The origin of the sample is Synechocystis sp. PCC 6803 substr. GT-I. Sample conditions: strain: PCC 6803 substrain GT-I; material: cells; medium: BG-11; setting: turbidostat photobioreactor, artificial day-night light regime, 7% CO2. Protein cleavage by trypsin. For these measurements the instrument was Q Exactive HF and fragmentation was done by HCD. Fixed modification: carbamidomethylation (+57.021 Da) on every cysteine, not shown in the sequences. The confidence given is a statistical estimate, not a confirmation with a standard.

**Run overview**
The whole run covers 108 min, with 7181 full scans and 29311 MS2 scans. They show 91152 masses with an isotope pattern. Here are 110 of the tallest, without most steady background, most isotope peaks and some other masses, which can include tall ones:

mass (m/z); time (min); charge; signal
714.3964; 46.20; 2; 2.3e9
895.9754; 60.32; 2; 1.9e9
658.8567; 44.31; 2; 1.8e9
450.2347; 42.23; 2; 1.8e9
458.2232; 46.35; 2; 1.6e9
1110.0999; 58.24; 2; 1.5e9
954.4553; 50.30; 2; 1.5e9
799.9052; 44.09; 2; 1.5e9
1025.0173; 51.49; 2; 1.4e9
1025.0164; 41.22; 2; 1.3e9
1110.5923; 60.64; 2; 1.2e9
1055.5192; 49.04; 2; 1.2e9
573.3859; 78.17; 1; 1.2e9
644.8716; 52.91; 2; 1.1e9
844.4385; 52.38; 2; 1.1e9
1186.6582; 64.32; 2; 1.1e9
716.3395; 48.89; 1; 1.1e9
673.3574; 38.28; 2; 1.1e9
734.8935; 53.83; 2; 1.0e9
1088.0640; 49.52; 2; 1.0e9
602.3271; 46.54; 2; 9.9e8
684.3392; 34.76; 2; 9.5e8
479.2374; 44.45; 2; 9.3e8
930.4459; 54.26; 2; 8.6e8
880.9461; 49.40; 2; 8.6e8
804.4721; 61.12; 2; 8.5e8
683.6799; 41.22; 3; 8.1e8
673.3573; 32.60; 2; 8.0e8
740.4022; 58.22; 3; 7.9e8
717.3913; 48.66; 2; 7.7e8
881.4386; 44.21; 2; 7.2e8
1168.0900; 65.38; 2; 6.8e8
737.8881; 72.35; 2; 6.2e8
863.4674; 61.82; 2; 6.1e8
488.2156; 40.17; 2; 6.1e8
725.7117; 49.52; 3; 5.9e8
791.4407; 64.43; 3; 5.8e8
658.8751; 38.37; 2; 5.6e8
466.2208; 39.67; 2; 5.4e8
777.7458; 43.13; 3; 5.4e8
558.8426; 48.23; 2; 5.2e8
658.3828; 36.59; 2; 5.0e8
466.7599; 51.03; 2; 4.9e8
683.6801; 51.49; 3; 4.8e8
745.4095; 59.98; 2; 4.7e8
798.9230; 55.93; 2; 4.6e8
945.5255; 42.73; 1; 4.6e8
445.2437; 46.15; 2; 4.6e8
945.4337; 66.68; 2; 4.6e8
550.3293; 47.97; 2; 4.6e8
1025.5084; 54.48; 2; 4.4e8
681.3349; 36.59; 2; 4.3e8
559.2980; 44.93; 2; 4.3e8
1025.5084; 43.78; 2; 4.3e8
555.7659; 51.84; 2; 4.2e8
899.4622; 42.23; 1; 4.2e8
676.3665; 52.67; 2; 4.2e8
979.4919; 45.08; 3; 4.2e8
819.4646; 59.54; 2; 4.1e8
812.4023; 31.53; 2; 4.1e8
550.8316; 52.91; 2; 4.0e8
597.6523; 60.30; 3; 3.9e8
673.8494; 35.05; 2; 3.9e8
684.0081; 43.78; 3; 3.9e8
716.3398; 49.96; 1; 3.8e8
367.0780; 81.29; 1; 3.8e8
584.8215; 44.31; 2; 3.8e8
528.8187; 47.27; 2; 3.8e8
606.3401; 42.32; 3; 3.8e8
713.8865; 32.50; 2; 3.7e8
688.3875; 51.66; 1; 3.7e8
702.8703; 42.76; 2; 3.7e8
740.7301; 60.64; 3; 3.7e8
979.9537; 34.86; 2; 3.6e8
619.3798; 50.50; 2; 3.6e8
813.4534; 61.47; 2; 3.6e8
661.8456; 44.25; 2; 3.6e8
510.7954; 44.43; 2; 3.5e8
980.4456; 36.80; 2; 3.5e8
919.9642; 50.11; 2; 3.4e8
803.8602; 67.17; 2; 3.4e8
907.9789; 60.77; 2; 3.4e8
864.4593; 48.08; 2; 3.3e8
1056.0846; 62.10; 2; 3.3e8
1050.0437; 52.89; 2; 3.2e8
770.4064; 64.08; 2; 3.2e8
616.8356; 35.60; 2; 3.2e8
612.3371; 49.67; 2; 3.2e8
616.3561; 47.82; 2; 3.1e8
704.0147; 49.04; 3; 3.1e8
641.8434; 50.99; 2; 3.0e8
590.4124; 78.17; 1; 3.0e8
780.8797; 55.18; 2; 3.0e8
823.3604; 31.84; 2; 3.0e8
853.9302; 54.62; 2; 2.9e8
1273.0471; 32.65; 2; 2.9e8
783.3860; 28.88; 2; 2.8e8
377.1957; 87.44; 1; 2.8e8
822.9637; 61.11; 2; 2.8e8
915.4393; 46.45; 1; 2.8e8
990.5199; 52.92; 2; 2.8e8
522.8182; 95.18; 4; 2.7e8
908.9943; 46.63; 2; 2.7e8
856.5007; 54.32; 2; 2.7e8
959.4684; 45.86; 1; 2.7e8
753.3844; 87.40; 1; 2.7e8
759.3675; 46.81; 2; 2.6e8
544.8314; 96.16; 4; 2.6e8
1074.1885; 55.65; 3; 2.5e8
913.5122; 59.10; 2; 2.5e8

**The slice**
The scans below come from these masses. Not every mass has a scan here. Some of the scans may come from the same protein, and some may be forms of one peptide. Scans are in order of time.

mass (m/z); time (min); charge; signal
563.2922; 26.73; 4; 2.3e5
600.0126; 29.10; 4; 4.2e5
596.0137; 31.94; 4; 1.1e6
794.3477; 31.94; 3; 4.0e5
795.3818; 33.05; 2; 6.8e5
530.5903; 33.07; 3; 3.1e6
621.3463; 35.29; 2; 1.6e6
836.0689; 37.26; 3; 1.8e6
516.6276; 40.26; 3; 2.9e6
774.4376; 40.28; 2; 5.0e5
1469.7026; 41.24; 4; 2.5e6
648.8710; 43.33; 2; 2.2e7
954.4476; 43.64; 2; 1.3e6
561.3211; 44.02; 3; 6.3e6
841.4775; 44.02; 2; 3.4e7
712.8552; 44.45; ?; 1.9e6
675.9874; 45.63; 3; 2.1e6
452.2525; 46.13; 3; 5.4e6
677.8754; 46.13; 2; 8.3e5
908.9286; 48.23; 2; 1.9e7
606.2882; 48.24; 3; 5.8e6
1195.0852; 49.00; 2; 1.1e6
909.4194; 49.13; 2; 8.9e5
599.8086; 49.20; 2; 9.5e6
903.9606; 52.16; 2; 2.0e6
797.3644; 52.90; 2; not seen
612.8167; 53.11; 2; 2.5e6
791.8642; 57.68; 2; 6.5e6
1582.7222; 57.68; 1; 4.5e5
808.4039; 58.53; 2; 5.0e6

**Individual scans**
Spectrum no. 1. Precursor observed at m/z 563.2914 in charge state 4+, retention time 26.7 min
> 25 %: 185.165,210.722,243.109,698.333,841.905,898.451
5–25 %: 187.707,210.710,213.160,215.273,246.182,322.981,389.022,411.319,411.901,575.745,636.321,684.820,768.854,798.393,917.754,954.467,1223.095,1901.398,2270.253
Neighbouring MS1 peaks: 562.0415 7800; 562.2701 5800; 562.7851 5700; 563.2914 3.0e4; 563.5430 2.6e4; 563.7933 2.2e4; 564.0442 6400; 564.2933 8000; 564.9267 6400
Matched peaks: 185.165 a2, 213.160 b2, 243.109 int NQ, 246.182 y2, 698.333 y12++, 798.393 y14++, 841.905 y15++, 898.451 y16++
Peptide: LVNQLSSLPDRNTHN[+0.9840]GQEVK (65%); else LVNQLSSLPDRN[+0.9840]THNGQEVK (15%); else none of these (20%)
Source protein: GTP cyclohydrolase 1 (folE, Q55759)

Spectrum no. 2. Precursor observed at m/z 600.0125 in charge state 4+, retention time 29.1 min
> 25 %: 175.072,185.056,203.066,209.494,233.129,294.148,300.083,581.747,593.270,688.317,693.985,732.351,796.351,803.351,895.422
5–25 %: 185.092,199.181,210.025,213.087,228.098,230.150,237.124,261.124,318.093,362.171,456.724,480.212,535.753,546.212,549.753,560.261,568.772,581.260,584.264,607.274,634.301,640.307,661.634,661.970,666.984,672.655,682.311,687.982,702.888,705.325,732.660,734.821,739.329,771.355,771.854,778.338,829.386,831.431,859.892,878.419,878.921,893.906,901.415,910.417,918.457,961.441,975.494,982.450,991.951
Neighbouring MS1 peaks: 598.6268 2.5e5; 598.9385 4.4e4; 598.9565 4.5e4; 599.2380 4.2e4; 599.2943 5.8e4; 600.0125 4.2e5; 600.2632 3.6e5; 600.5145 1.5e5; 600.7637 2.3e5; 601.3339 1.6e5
Matched peaks: 175.072 a2, 185.056 b2-H2O, 185.092 int DP-CO, 203.066 b2, 213.087 int DP, 230.150 y2-CH4SO, 233.129 int PY-CO, 261.124 int PY, 294.148 y2, 300.083 b3-H2O, 318.093 b3, 362.171 int PYT, 480.212 y4, 560.261 y11++, 581.260 y5, 661.634 y18+++, 661.970 y18+++ 13C, 682.311 y6, 693.985 y19+++, 732.351 y8-CH4SO, 734.821 y14++, 739.329 y7, 771.355 y15-CH4SO++, 771.854 y15-CH4SO++ 13C, 778.338 y8-H2O, 796.351 y8, 803.351 y15++, 859.892 y16++, 878.419 y17-CH4SO++, 878.921 y17-CH4SO++ 13C, 895.422 y9, 901.415 y17-H2O++, 910.417 y17++, 918.457 y10-CH4SO, 982.450 y10, 991.951 y18++
Peptide: DSDPYTLHYADHSVGGTTGEM[+15.9949]K (99%)
Source protein: Geranylgeranyl diphosphate reductase (chlP, Q55087)

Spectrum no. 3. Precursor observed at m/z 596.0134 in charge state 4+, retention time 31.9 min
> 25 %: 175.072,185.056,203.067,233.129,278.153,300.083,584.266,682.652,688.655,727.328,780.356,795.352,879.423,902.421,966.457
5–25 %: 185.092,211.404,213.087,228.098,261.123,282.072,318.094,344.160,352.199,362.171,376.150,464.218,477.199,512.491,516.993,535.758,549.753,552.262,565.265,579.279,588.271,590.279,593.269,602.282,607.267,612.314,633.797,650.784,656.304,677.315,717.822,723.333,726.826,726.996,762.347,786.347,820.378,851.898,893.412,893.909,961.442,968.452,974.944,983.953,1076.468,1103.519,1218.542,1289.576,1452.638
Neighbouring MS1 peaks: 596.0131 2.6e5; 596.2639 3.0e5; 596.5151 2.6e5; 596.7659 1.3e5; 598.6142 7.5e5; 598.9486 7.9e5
Against scan 2, the neutral mass is about 16.00 Da lighter. Shared peaks include that scan's b2 and b3. Shifted by that mass: that scan's y2 to 278.153, y4 to 464.218, y5 to 565.265, y7 to 723.333, y8 to 780.356.
Matched peaks: 175.072 a2, 185.056 b2-H2O, 185.092 int DP-CO, 203.067 b2, 213.087 int DP, 261.123 y2-NH3, 278.153 y2, 300.083 b3-H2O, 318.094 b3, 352.199 int TLH, 362.171 y7++, 376.150 int DPY, 464.218 y4, 477.199 int DPYT, 552.262 y11++, 565.265 y5, 612.314 int PYTLH, 656.304 y18+++, 688.655 y19+++, 717.822 y14-H2O++, 723.333 y7, 726.826 y14++, 726.996 y20+++, 762.347 y8-H2O, 780.356 y8, 786.347 y15-H2O++, 795.352 y15++, 851.898 y16++, 879.423 y9, 893.412 y17-H2O++, 893.909 y17-NH3++, 902.421 y17++, 966.457 y10, 974.944 y18-H2O++, 983.953 y18++, 1103.519 y11, 1218.542 y12, 1289.576 y13, 1452.638 y14
Peptide: DSDPYTLHYADHSVGGTTGEMK (99%)
Source protein: Geranylgeranyl diphosphate reductase (chlP, Q55087)

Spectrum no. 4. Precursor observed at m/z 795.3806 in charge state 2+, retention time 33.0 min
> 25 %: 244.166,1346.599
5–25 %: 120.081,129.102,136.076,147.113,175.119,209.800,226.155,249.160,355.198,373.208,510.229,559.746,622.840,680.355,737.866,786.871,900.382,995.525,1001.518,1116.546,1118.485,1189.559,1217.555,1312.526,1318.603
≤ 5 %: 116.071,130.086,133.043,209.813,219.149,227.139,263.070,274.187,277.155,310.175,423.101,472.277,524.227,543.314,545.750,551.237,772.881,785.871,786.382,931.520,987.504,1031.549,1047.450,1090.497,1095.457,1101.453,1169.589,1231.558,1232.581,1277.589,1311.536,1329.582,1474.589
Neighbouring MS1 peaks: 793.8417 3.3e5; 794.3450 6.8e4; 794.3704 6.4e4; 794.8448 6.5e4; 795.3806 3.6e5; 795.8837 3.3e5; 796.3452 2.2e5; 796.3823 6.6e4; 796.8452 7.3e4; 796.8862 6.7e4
Matched peaks: 120.081 Imm-F, 129.102 y1-H2O, 130.086 y1-NH3, 147.113 y1, 226.155 y2-H2O, 227.139 y2-NH3, 244.166 y2, 355.198 y3-H2O, 373.208 y3, 472.277 y4, 524.227 b9++, 543.314 y5, 551.237 b10-NH3++, 559.746 b10++, 622.840 y11++, 680.355 y12++, 737.866 y13++, 786.382 precursor-H2O++, 786.871 precursor-NH3++, 900.382 b8, 1031.549 y9, 1047.450 b9, 1090.497 a10, 1101.453 b10-NH3, 1118.485 b10, 1189.559 a11, 1217.555 b11, 1318.603 a12, 1329.582 b12-NH3, 1346.599 b12
Peptide: DDDGRLNNFAVEPK (99%)
Source protein: Photosystem II assembly protein Psb34 (psb34, P74067)

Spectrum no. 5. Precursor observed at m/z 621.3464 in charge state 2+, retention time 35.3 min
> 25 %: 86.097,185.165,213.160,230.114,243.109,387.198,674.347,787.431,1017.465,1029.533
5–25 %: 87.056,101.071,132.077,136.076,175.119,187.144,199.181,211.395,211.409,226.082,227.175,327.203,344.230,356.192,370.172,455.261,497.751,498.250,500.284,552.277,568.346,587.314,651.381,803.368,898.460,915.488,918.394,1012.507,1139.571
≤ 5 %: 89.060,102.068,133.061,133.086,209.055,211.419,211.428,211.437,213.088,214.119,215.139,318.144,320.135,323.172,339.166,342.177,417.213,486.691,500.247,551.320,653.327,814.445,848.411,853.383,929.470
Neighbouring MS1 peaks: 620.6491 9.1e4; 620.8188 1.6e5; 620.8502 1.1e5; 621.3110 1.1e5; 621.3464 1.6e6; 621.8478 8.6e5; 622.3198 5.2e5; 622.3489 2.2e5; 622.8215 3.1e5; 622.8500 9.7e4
Matched peaks: 86.097 Imm-L/I, 87.056 Imm-N, 101.071 Imm-Q, 175.119 y1, 185.165 a2, 213.088 int PD, 213.160 b2, 214.119 int VN, 243.109 int NQ, 327.203 b3, 342.177 int VNQ, 356.192 int NQL, 370.172 y3-NH3, 387.198 y3, 455.261 b4, 500.284 y4, 551.320 b5-NH3, 568.346 b5, 587.314 y5, 674.347 y6, 787.431 y7, 898.460 y8-NH3, 915.488 y8, 1012.507 y9-NH3, 1029.533 y9
Peptide: LVNQLSSLPDR (99%)
Source protein: GTP cyclohydrolase 1 (folE, Q55759)

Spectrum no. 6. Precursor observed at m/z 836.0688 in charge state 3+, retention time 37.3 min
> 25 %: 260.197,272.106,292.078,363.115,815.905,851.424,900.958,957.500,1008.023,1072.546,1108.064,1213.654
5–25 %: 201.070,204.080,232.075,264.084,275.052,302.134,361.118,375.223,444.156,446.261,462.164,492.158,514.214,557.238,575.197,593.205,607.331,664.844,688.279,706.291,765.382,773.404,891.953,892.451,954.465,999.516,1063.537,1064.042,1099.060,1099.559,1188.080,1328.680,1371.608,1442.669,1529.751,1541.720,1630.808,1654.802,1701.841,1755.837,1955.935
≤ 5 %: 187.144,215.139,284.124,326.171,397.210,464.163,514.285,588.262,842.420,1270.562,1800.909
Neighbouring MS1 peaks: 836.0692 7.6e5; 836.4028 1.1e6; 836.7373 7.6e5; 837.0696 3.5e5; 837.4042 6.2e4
Matched peaks: 187.144 int TI-CO, 204.080 int CA-CO, 215.139 int TI, 232.075 int CA, 260.197 y2, 264.084 a2, 284.124 int AET-H2O, 292.078 b2, 302.134 int AET, 361.118 int CAE, 363.115 b3, 375.223 y3, 446.261 y4, 462.164 int CAET, 464.163 a4, 492.158 b4, 514.214 int PTEAD, 575.197 b5-H2O, 593.205 b5, 607.331 y11++, 664.844 y12++, 688.279 b6-H2O, 706.291 b6, 765.382 y14++, 773.404 y7, 815.905 y15++, 842.420 y16-H2O++, 851.424 y16++, 891.953 y17-H2O++, 892.451 y17-NH3++, 900.958 y17++, 957.500 y18++, 999.516 y19-NH3++, 1008.023 y19++, 1063.537 y20-H2O++, 1064.042 y20-NH3++, 1072.546 y20++, 1099.060 y21-H2O++, 1099.559 y21-NH3++, 1108.064 y21++, 1188.080 y22++, 1213.654 y11, 1328.680 y12, 1529.751 y14, 1630.808 y15, 1701.841 y16, 1800.909 y17
Peptide: MCAETIVATSNN[+0.9840]GQRVPTEADLK (99%)
Source protein: Geranylgeranyl diphosphate reductase (chlP, Q55087)

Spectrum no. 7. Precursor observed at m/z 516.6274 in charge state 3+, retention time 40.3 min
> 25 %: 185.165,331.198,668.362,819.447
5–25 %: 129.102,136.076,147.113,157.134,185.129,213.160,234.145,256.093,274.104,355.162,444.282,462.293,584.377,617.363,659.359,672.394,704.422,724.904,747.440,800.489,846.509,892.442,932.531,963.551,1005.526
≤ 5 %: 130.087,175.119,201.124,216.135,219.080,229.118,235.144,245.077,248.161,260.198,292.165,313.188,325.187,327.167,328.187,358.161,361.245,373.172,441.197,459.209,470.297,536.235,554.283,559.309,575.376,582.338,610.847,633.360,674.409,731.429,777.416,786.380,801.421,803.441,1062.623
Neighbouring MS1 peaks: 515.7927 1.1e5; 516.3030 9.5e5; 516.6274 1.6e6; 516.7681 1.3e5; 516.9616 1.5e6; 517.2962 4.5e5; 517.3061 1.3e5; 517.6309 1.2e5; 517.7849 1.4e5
Matched peaks: 129.102 y1-H2O, 130.087 y1-NH3, 136.076 Imm-Y, 147.113 y1, 185.165 a2, 201.124 int TV, 213.160 b2, 216.135 y2-H2O, 229.118 int IN[+0.9840], 234.145 y2, 256.093 int N[+0.9840]GT-H2O, 274.104 int N[+0.9840]GT, 292.165 int YK, 313.188 y3-H2O, 328.187 b3, 331.198 y3, 373.172 int N[+0.9840]GTV, 444.282 y4, 470.297 int KLDI, 559.309 y5, 582.338 y10++, 610.847 y11++, 659.359 y12-H2O++, 668.362 y12++, 672.394 y6, 724.904 y13++, 800.489 y7, 963.551 y8, 1062.623 y9
Peptide: VIN[+0.9840]GTVYKLDIPSK (99%)
Source protein: Geranylgeranyl diphosphate reductase (chlP, Q55087)

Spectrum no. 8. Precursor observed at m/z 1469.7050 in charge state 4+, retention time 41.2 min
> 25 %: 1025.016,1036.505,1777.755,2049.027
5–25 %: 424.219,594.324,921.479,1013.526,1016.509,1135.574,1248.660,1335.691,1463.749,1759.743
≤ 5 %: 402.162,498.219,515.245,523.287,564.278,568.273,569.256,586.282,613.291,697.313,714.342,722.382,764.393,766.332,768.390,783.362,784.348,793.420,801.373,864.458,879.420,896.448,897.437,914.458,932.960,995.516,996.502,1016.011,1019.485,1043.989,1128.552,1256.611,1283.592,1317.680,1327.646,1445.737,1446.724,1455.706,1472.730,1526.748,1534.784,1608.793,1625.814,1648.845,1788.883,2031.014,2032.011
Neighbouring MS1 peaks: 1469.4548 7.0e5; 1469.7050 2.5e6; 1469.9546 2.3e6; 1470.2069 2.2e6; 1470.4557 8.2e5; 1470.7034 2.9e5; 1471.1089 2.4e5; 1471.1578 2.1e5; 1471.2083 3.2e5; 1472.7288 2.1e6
Matched peaks: no ion series assigned
Peptide: not identified

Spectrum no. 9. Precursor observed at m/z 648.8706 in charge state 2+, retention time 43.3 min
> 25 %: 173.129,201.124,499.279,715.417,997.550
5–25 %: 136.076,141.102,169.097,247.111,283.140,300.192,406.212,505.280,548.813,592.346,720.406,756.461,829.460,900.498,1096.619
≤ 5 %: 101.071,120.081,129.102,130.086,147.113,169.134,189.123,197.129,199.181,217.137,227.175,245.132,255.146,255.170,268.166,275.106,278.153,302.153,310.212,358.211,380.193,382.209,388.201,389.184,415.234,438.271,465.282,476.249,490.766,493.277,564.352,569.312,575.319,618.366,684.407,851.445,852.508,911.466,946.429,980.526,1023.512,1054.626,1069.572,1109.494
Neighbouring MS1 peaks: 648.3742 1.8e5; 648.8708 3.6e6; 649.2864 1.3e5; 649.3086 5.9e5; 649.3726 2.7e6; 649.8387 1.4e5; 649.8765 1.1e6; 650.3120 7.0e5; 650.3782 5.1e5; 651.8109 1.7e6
Matched peaks: 101.071 Imm-Q, 129.102 y1-H2O, 130.086 y1-NH3, 141.102 int PA-CO, 147.113 y1, 169.097 int PA, 169.134 int VP-CO, 173.129 a2, 197.129 int VP, 201.124 b2, 268.166 int VPA, 278.153 y2, 283.140 int PAN, 300.192 b3, 310.212 int PLV, 358.211 y6++, 380.193 int PANP, 382.209 int VPAN, 388.201 y3-H2O, 389.184 y3-NH3, 406.212 y3, 415.234 y7++, 438.271 int PLVQ, 490.766 y9-NH3++, 493.277 int PANPL, 499.279 y9++, 505.280 y4, 548.813 y10++, 569.312 int PLVQM, 592.346 int PANPLV, 618.366 y5, 715.417 y6, 829.460 y7, 900.498 y8, 980.526 y9-NH3, 997.550 y9, 1096.619 y10
Peptide: TVVPANPLVQMK (99%)
Source protein: Geranylgeranyl diphosphate reductase (chlP, Q55087)

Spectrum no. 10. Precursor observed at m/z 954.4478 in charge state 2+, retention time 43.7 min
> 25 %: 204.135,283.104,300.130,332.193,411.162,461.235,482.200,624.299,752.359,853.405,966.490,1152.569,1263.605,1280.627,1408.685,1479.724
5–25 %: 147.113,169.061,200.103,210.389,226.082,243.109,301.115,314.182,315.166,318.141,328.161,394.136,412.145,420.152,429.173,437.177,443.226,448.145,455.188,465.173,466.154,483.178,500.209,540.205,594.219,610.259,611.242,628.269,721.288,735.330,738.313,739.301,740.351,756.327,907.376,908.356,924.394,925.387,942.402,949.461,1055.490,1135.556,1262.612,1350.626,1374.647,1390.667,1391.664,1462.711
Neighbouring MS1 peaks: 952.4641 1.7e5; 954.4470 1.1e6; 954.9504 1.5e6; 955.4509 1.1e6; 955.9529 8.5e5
Matched peaks: 147.113 y1, 169.061 b2-H2O, 200.103 int QA, 204.135 y2, 243.109 int NQ, 283.104 b3-H2O, 300.130 int GNQ, 301.115 b3, 314.182 y3-H2O, 315.166 y3-NH3, 328.161 int QAQ, 332.193 y3, 411.162 b4-H2O, 412.145 b4-NH3, 429.173 b4, 443.226 y4-H2O, 461.235 y4, 482.200 b5-H2O, 483.178 b5-NH3, 500.209 b5, 610.259 b6-H2O, 611.242 b6-NH3, 624.299 y5, 628.269 b6, 735.330 y6-NH3, 738.313 b7-H2O, 739.301 b7-NH3, 752.359 y6, 756.327 b7, 853.405 y7, 924.394 b8-H2O, 925.387 b8-NH3, 942.402 b8, 949.461 y8-NH3, 966.490 y8, 1055.490 b9, 1152.569 y9, 1262.612 y10-H2O, 1263.605 y10-NH3, 1280.627 y10, 1390.667 y11-H2O, 1391.664 y11-NH3, 1408.685 y11, 1479.724 y12
Peptide: EGNQAQQWLTQYEQGK (99%)
Source protein: Slr0990 protein (slr0990, P74515)

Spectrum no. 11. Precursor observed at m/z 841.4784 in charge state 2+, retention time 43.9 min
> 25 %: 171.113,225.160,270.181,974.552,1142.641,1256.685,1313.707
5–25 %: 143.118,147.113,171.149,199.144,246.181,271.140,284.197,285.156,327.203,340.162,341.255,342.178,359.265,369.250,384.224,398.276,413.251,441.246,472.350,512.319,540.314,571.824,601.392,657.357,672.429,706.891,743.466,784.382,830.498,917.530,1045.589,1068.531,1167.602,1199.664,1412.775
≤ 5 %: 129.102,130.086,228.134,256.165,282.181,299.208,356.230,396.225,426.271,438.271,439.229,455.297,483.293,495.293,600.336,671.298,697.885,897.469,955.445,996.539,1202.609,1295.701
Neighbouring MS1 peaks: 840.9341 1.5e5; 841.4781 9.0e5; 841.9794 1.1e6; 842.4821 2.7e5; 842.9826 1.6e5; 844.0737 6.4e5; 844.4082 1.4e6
Matched peaks: 129.102 y1-H2O, 130.086 y1-NH3, 143.118 a2, 147.113 y1, 171.113 b2, 171.149 int VV-CO, 199.144 int VV, 246.181 y2, 256.165 int VVG, 270.181 b3, 271.140 int VGGG, 327.203 int AVVG, 341.255 y3-H2O, 359.265 y3, 369.250 b4, 398.276 a5, 426.271 b5, 455.297 a6, 472.350 y4, 483.293 b6, 512.319 a7, 540.314 b7, 571.824 y12++, 600.336 y13++, 601.392 y5, 657.357 y15++, 672.429 y6, 697.885 y16-H2O++, 706.891 y16++, 743.466 y7, 830.498 y8, 917.530 y9, 974.552 y10, 1045.589 y11, 1142.641 y12, 1199.664 y13, 1256.685 y14, 1295.701 y15-H2O, 1313.707 y15, 1412.775 y16
Peptide: VAVVGGGPAGSSAAEILVK (99%)
Source protein: Geranylgeranyl diphosphate reductase (chlP, Q55087)

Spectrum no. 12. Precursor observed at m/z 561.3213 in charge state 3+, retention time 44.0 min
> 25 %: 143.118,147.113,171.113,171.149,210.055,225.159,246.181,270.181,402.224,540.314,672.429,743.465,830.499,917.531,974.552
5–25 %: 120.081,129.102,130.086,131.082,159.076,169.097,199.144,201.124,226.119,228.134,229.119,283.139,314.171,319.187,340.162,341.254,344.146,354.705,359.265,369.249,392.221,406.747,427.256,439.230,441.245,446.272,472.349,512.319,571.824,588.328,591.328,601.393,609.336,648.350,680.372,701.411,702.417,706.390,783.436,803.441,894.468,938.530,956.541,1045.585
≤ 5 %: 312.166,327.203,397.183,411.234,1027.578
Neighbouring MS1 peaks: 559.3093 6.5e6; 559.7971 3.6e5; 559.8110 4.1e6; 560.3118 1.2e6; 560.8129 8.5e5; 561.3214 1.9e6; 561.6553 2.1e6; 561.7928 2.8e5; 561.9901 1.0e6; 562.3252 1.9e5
The same neutral mass as scan 11, at another charge and at about the same time. Shared peaks include that scan's y5, y6, y7, y8, y9, y10, y11 and y12++.
Matched peaks: 129.102 y1-H2O, 130.086 y1-NH3, 131.082 int SA-CO, 143.118 a2, 147.113 y1, 159.076 int SA, 169.097 int PA, 171.113 b2, 171.149 int VV-CO, 199.144 int VV, 226.119 int GPA, 246.181 y2, 270.181 b3, 283.139 int GGPA, 314.171 int AEI, 327.203 int AVVG, 341.254 y3-H2O, 359.265 y3, 369.249 b4, 406.747 y8-H2O++, 427.256 int AEIL, 472.349 y4, 512.319 a7, 540.314 b7, 571.824 y12++, 591.328 y13-H2O++, 601.393 y5, 648.350 y15-H2O++, 672.429 y6, 743.465 y7, 783.436 y18-NH3++, 830.499 y8, 917.531 y9, 956.541 y10-H2O, 974.552 y10, 1027.578 y11-H2O, 1045.585 y11
Peptide: VAVVGGGPAGSSAAEILVK (99%)
Source protein: Geranylgeranyl diphosphate reductase (chlP, Q55087)

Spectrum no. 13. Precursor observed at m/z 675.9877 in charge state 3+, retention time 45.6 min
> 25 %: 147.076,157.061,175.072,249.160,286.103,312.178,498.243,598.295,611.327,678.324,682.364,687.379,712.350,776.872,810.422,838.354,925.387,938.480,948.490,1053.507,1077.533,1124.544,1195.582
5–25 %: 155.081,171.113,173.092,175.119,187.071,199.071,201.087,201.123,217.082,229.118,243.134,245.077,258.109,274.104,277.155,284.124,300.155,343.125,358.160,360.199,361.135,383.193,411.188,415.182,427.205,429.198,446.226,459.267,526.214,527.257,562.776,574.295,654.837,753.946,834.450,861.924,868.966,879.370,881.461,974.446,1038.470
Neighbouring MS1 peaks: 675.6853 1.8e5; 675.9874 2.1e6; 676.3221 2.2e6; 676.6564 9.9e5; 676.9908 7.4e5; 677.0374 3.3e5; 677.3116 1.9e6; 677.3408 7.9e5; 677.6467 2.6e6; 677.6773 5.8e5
Matched peaks: 147.076 a2, 157.061 b2-H2O, 171.113 int GL, 175.072 b2, 175.119 y1, 187.071 int EG, 199.071 int SE-H2O, 201.123 int DI-CO, 217.082 int SE, 229.118 int DI, 243.134 int LE, 245.077 int ED, 258.109 int AAD, 274.104 int SEG, 286.103 b3-H2O, 300.155 int EGL, 312.178 y2, 343.125 b4-H2O, 358.160 int LED, 361.135 b4, 415.182 int GLED, 427.205 y3, 429.198 int EGLE, 498.243 y4, 527.257 y10++, 562.776 y11++, 598.295 y12++, 611.327 y5, 654.837 y13++, 682.364 y6, 712.350 y14++, 776.872 y15++, 810.422 y7, 861.924 y17++, 881.461 y8, 938.480 y9, 1053.507 y10, 1124.544 y11, 1195.582 y12
Peptide: SSEGLEDIAADGAQAIADHR (99%)
Source protein: N-acetylmuramic acid 6-phosphate etherase (murQ, P73585)

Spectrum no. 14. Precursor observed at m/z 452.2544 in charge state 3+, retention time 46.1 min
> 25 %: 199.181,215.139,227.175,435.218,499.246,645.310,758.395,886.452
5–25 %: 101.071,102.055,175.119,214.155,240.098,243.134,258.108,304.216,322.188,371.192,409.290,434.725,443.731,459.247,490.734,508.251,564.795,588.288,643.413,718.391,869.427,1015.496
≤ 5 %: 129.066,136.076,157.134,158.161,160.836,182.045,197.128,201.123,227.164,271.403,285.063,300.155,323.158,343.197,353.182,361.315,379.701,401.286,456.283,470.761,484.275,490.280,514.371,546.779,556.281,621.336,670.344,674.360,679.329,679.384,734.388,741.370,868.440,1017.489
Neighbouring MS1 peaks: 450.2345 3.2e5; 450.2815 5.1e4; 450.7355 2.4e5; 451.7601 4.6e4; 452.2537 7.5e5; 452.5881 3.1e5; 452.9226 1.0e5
Matched peaks: 101.071 Imm-Q, 102.055 Imm-E, 175.119 y1, 199.181 a2, 215.139 int LE-CO, 227.175 b2, 240.098 int EQ-H2O, 243.134 int LE, 258.108 int EQ, 300.155 int LGE, 322.188 y2, 323.158 y5++, 371.192 y6-NH3++, 379.701 y6++, 434.725 y7-H2O++, 435.218 y7-NH3++, 443.731 y7++, 459.247 y3, 484.275 int LLEQ, 499.246 y8-H2O++, 508.251 y8++, 556.281 y9-NH3++, 564.795 y9++, 588.288 y4, 621.336 y10++, 645.310 y5, 741.370 y6-NH3, 758.395 y6, 868.440 y7-H2O, 869.427 y7-NH3, 886.452 y7, 1015.496 y8
Peptide: LLLEQLGEHFR (99%)
Source protein: Sll1305 protein (sll1305, P73598)

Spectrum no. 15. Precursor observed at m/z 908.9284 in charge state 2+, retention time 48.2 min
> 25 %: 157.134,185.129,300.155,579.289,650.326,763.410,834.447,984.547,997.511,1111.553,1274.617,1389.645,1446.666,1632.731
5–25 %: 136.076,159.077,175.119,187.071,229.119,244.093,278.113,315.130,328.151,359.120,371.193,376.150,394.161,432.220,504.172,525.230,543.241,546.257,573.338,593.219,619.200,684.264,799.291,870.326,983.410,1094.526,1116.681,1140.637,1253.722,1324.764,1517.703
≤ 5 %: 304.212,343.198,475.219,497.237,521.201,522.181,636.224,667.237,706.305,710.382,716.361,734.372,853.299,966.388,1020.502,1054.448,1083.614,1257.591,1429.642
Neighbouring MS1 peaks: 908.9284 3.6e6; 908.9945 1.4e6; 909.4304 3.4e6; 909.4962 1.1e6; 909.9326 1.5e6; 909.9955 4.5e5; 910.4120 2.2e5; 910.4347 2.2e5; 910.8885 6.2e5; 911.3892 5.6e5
Matched peaks: 136.076 Imm-Y, 157.134 a2, 159.077 int DA-CO, 175.119 y1, 185.129 b2, 187.071 int DA, 229.119 int ID, 244.093 int DAG, 278.113 int YN, 300.155 b3, 343.198 a4, 359.120 int DAGD, 371.193 b4, 432.220 y3, 525.230 b6-H2O, 543.241 b6, 579.289 y4, 650.326 y5, 706.305 b7, 763.410 y6, 834.447 y7, 966.388 b9-NH3, 983.410 b9, 997.511 y8, 1054.448 b10, 1094.526 y9-NH3, 1111.553 y9, 1257.591 y10-NH3, 1274.617 y10, 1389.645 y11, 1429.642 y12-NH3, 1446.666 y12, 1517.703 y13, 1632.731 y14
Peptide: AIDAGDYNYAIAFQER (99%)
Source protein: Geranylgeranyl diphosphate reductase (chlP, Q55087)
Probable co-eluting peptide: ETYVALGVPGASVAAGVQK/2 at m/z 908.99, with 394.161 b3, 573.338 y6, 734.372 b7, 984.547 y11, 1083.614 y12, 1140.637 y13, 1253.722 y14, 1324.764 y15

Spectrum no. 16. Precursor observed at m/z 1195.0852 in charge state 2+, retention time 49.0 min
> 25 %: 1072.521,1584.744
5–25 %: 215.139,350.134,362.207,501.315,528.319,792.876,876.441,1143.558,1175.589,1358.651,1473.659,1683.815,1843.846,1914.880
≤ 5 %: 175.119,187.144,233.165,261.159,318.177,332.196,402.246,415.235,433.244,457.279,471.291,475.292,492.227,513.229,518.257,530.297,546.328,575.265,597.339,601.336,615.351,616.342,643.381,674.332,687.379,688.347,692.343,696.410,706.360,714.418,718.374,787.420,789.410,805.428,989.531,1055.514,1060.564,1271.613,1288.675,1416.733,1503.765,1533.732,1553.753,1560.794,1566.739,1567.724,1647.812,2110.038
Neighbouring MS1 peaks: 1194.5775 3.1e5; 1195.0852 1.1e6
Matched peaks: 175.119 y1, 187.144 a2, 215.139 b2, 233.165 int IF-CO, 261.159 int IF, 332.196 int FIA, 362.207 b3, 402.246 y3, 457.279 b4-H2O, 475.292 b4, 492.227 int FIAC, 501.315 y4, 513.229 int PESQA, 528.319 b5-H2O, 546.328 b5, 616.342 y5, 687.379 y6, 688.347 b6-H2O, 706.360 b6, 787.420 b7-H2O, 792.876 y14++, 805.428 b7, 1072.521 y9, 1143.558 y10, 1271.613 y11, 1358.651 y12, 1566.739 y14-H2O, 1567.724 y14-NH3, 1584.744 y14, 1683.815 y15, 1843.846 y16, 1914.880 y17
Peptide: TIFIACVPESQAPCQADVNIR (99%)
Source protein: N-acetylmuramic acid 6-phosphate etherase (murQ, P73585)

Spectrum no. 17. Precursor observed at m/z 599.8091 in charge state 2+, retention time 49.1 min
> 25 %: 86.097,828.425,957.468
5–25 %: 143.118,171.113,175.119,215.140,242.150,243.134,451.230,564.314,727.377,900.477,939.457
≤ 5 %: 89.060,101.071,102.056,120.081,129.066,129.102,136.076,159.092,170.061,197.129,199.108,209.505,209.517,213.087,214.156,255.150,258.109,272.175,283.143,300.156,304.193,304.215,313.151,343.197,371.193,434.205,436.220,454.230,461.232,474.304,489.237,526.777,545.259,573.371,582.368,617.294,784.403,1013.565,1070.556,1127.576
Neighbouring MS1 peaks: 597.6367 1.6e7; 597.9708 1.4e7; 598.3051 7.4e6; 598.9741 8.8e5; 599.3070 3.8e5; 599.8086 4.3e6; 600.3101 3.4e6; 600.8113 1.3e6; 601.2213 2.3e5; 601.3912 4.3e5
Matched peaks: 86.097 Imm-L/I, 101.071 a2, 102.056 Imm-E, 120.081 Imm-F, 129.066 b2, 136.076 Imm-Y, 143.118 int GI-CO, 171.113 int GI, 175.119 y1, 214.156 a3, 215.140 int IE-CO, 242.150 b3, 243.134 int IE, 300.156 int GIE, 343.197 a4, 371.193 b4, 434.205 y3-NH3, 451.230 y3, 454.230 b5-H2O, 526.777 y8-H2O++, 564.314 y4, 617.294 b6-H2O, 727.377 y5, 828.425 y6, 939.457 y7-H2O, 957.468 y7, 1070.556 y8, 1127.576 y9
Peptide: AGIETYLFER (99%)
Source protein: Geranylgeranyl diphosphate reductase (chlP, Q55087)

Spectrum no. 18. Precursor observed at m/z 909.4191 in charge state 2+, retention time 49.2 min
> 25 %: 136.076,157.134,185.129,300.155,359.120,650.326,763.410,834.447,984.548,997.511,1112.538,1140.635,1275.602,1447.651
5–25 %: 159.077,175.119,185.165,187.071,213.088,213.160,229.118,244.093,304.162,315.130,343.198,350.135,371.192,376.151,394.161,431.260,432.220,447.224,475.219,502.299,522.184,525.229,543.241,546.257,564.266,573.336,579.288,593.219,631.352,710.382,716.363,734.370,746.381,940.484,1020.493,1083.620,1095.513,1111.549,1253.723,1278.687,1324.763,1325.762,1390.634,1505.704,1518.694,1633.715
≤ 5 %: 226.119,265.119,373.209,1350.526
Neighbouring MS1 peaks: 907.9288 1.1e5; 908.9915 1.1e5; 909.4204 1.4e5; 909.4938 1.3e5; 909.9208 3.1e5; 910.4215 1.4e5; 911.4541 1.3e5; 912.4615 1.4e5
Compared with scan 15, this peptide measures about 0.98 Da heavier. Recurring here: scan 15's b6, y1, y3, y4, y5, y6, y7 and y8. Shifted by that mass: that scan's y9 to 1112.538, y10 to 1275.602, y11 to 1390.634, y12 to 1447.651, y13 to 1518.694.
Matched peaks: 136.076 Imm-Y, 157.134 a2, 159.077 int DA-CO, 175.119 y1, 185.129 b2, 187.071 int DA, 229.118 int ID, 244.093 int DAG, 300.155 b3, 304.162 y2, 343.198 a4, 350.135 int N[+0.9840]YA, 359.120 int DAGD, 371.192 b4, 432.220 y3, 525.229 b6-H2O, 543.241 b6, 579.288 y4, 650.326 y5, 746.381 y6-NH3, 763.410 y6, 834.447 y7, 997.511 y8, 1095.513 y9-NH3, 1112.538 y9, 1275.602 y10, 1390.634 y11, 1447.651 y12, 1518.694 y13, 1633.715 y14
Peptide: AIDAGDYN[+0.9840]YAIAFQER (99%)
Source protein: Geranylgeranyl diphosphate reductase (chlP, Q55087)

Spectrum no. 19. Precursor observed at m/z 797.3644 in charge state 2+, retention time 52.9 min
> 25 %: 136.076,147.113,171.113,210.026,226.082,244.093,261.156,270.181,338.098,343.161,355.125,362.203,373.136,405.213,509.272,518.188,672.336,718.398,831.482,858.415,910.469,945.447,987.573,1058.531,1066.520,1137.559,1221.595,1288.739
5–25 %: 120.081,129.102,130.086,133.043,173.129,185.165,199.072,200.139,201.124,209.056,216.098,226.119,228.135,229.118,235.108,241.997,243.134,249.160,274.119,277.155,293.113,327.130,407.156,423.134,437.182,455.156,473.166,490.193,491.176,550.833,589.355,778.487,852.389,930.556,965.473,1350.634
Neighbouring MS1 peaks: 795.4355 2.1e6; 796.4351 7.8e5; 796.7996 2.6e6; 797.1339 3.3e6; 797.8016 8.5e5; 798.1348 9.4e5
Matched peaks: 120.081 Imm-F, 129.102 y1-H2O, 130.086 y1-NH3, 136.076 Imm-Y, 147.113 y1, 173.129 int LS-CO, 201.124 int LS, 216.098 a2, 226.082 b2-H2O, 244.093 b2, 249.160 int YL-CO, 261.156 y2, 274.119 int SW, 277.155 int YL, 293.113 int EY, 355.125 b3-H2O, 362.203 y3, 373.136 b3, 407.156 int NEY, 437.182 int SWY, 509.272 y4, 518.188 b4-H2O, 672.336 y5, 858.415 y6, 945.447 y7, 1058.531 y8, 1221.595 y9, 1350.634 y10
Peptide: ENEYLSWYFTNK (99%)
Source protein: Sll1305 protein (sll1305, P73598)

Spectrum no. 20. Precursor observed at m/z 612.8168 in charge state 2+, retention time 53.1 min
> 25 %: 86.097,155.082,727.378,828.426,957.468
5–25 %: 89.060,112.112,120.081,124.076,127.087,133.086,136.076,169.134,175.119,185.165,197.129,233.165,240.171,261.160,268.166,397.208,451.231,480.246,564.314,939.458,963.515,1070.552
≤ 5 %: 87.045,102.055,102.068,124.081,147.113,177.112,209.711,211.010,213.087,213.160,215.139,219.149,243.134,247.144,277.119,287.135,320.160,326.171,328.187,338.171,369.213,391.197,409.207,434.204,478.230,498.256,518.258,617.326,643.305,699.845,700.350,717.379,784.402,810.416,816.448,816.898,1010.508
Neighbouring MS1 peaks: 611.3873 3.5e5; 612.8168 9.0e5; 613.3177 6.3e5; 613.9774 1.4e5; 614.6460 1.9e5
Against scan 17, this peptide measures about 26.02 Da heavier. The peaks in common include that scan's y1, y3, y4, y5, y6, y7 and y8. Moved by the same mass: that scan's b2 to 155.082, b3 to 268.166, b4 to 397.208.
Matched peaks: 86.097 Imm-L/I, 102.055 Imm-E, 120.081 Imm-F, 127.087 a2, 136.076 Imm-Y, 155.082 b2, 175.119 y1, 215.139 int IE-CO, 233.165 int LF-CO, 240.171 a3, 243.134 int IE, 261.160 int LF, 268.166 b3, 277.119 int FE, 287.135 y2-NH3, 369.213 a4, 397.208 b4, 434.204 y3-NH3, 451.231 y3, 480.246 b5-H2O, 498.256 b5, 564.314 y4, 643.305 b6-H2O, 727.378 y5, 810.416 y6-H2O, 828.426 y6, 939.458 y7-H2O, 957.468 y7, 1070.552 y8
Peptide: [+26.0157]-AGIETYLFER (90%)
Source protein: Geranylgeranyl diphosphate reductase (chlP, Q55087)

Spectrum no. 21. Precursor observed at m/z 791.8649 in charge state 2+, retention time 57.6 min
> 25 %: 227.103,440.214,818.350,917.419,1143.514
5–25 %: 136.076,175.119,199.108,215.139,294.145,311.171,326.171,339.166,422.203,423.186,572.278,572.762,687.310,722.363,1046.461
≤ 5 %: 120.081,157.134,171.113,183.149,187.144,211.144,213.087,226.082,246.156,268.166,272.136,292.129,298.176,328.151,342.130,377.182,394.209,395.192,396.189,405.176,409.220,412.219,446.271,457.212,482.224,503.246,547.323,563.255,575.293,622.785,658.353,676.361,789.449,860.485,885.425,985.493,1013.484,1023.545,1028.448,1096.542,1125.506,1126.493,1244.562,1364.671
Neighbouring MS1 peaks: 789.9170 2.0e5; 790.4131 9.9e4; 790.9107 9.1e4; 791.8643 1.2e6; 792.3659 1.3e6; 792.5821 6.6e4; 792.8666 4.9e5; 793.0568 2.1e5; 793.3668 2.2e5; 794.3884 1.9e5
Matched peaks: 136.076 Imm-Y, 171.113 int TP-CO, 175.119 y1, 187.144 int LT-CO, 199.108 int TP, 215.139 int LT, 226.082 b2, 227.103 int PE, 246.156 y2, 311.171 a3, 326.171 int PEV, 328.151 int TPE, 339.166 b3, 409.220 y3, 412.219 a4, 422.203 b4-H2O, 423.186 b4-NH3, 440.214 b4, 457.212 int PEVM, 563.255 y9-H2O++, 572.278 y4, 622.785 y10++, 687.310 y5, 818.350 y6, 917.419 y7, 1028.448 y8-H2O, 1046.461 y8, 1125.506 y9-H2O, 1126.493 y9-NH3, 1143.514 y9, 1244.562 y10
Peptide: [-17.0265]-QNLTPEVMDYYAR (99%)
Source protein: Sll1305 protein (sll1305, P73598)

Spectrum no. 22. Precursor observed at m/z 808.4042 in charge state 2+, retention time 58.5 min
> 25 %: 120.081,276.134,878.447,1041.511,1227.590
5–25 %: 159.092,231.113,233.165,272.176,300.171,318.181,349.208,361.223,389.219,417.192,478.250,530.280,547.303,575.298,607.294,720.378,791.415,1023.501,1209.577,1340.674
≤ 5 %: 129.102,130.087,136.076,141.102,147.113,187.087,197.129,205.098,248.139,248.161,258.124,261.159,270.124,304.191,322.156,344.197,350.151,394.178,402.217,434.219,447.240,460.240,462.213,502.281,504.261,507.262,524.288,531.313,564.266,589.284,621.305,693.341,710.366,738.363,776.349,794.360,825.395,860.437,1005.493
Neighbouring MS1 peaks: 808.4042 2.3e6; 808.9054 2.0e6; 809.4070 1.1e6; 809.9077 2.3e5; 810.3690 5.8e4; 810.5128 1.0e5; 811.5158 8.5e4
Matched peaks: 120.081 Imm-F, 129.102 y1-H2O, 130.087 y1-NH3, 136.076 Imm-Y, 147.113 y1, 159.092 Imm-W, 205.098 int GF, 233.165 int FL-CO, 248.139 a3, 248.161 y2, 258.124 b3-H2O, 261.159 int FL, 272.176 int LW-CO, 276.134 b3, 300.171 int LW, 318.181 int GFL, 322.156 int WY-CO, 349.208 y3, 350.151 int WY, 361.223 a4, 389.219 b4, 447.240 int FLW, 460.240 y4-H2O, 478.250 y4, 504.261 int GFLW, 547.303 a5, 575.298 b5, 589.284 y5-H2O, 607.294 y5, 710.366 a6, 720.378 y6, 738.363 b6, 791.415 y7, 825.395 b7, 860.437 y8-H2O, 878.447 y8, 1023.501 y9-H2O, 1041.511 y9, 1209.577 y10-H2O, 1227.590 y10, 1340.674 y11
Peptide: AGFLWYSALEETTK (99%)
Source protein: Sll1305 protein (sll1305, P73598)

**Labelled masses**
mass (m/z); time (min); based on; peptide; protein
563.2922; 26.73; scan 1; LVNQLSSLPDRNTHN[+0.9840]GQEVK (site uncertain); folE
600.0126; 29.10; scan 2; DSDPYTLHYADHSVGGTTGEM[+15.9949]K; chlP
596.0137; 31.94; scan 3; DSDPYTLHYADHSVGGTTGEMK; chlP
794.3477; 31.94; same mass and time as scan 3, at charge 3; DSDPYTLHYADHSVGGTTGEMK; chlP
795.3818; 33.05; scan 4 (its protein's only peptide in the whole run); DDDGRLNNFAVEPK; psb34 (rests on one peptide)
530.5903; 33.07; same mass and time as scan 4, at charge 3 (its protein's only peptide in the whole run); DDDGRLNNFAVEPK; psb34 (rests on one peptide)
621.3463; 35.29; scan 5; LVNQLSSLPDR; folE
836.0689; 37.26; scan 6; MCAETIVATSNN[+0.9840]GQRVPTEADLK; chlP
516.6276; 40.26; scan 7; VIN[+0.9840]GTVYKLDIPSK; chlP
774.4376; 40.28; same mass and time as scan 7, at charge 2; VIN[+0.9840]GTVYKLDIPSK; chlP
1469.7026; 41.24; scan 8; unknown; -
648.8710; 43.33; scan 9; TVVPANPLVQMK; chlP
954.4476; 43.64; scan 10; EGNQAQQWLTQYEQGK; Slr0990 protein (P74515)
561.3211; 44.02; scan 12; VAVVGGGPAGSSAAEILVK; chlP
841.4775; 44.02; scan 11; VAVVGGGPAGSSAAEILVK; chlP
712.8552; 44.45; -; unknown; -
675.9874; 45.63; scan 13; SSEGLEDIAADGAQAIADHR; murQ
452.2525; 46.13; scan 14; LLLEQLGEHFR; Sll1305 protein (P73598)
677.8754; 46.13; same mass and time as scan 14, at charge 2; LLLEQLGEHFR; Sll1305 protein (P73598)
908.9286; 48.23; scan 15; AIDAGDYNYAIAFQER; chlP
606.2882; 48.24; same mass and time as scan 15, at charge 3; AIDAGDYNYAIAFQER; chlP
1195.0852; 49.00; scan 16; TIFIACVPESQAPCQADVNIR; murQ
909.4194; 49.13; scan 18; AIDAGDYN[+0.9840]YAIAFQER; chlP
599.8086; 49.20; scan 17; AGIETYLFER; chlP
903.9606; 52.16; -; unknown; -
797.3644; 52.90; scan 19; ENEYLSWYFTNK; Sll1305 protein (P73598)
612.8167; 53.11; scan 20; [+26.0157]-AGIETYLFER; chlP
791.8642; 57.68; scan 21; [-17.0265]-QNLTPEVMDYYAR; Sll1305 protein (P73598)
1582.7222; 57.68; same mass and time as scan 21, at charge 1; [-17.0265]-QNLTPEVMDYYAR; Sll1305 protein (P73598)
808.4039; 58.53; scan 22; AGFLWYSALEETTK; Sll1305 protein (P73598)

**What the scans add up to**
- Scans 1 and 5: 2 peptides of GTP cyclohydrolase 1 (folE, Q55759). These scans cover residues 18-37 of its 234 residues.
- Scans 2, 3, 6, 7, 9, 11, 12, 15, 17, 18 and 20: 7 peptides of Geranylgeranyl diphosphate reductase (chlP, Q55087). These scans cover residues 5-33, 112-147, 167-182, 302-324 and 379-390 of its 407 residues.
- Scans 13 and 16: 2 peptides of N-acetylmuramic acid 6-phosphate etherase (murQ, P73585). These scans cover residues 115-134 and 167-187 of its 305 residues.
- Scans 14, 19, 21 and 22: 4 peptides of Sll1305 protein (sll1305, P73598). These scans cover residues 52-62, 172-183, 188-200 and 210-223 of its 295 residues.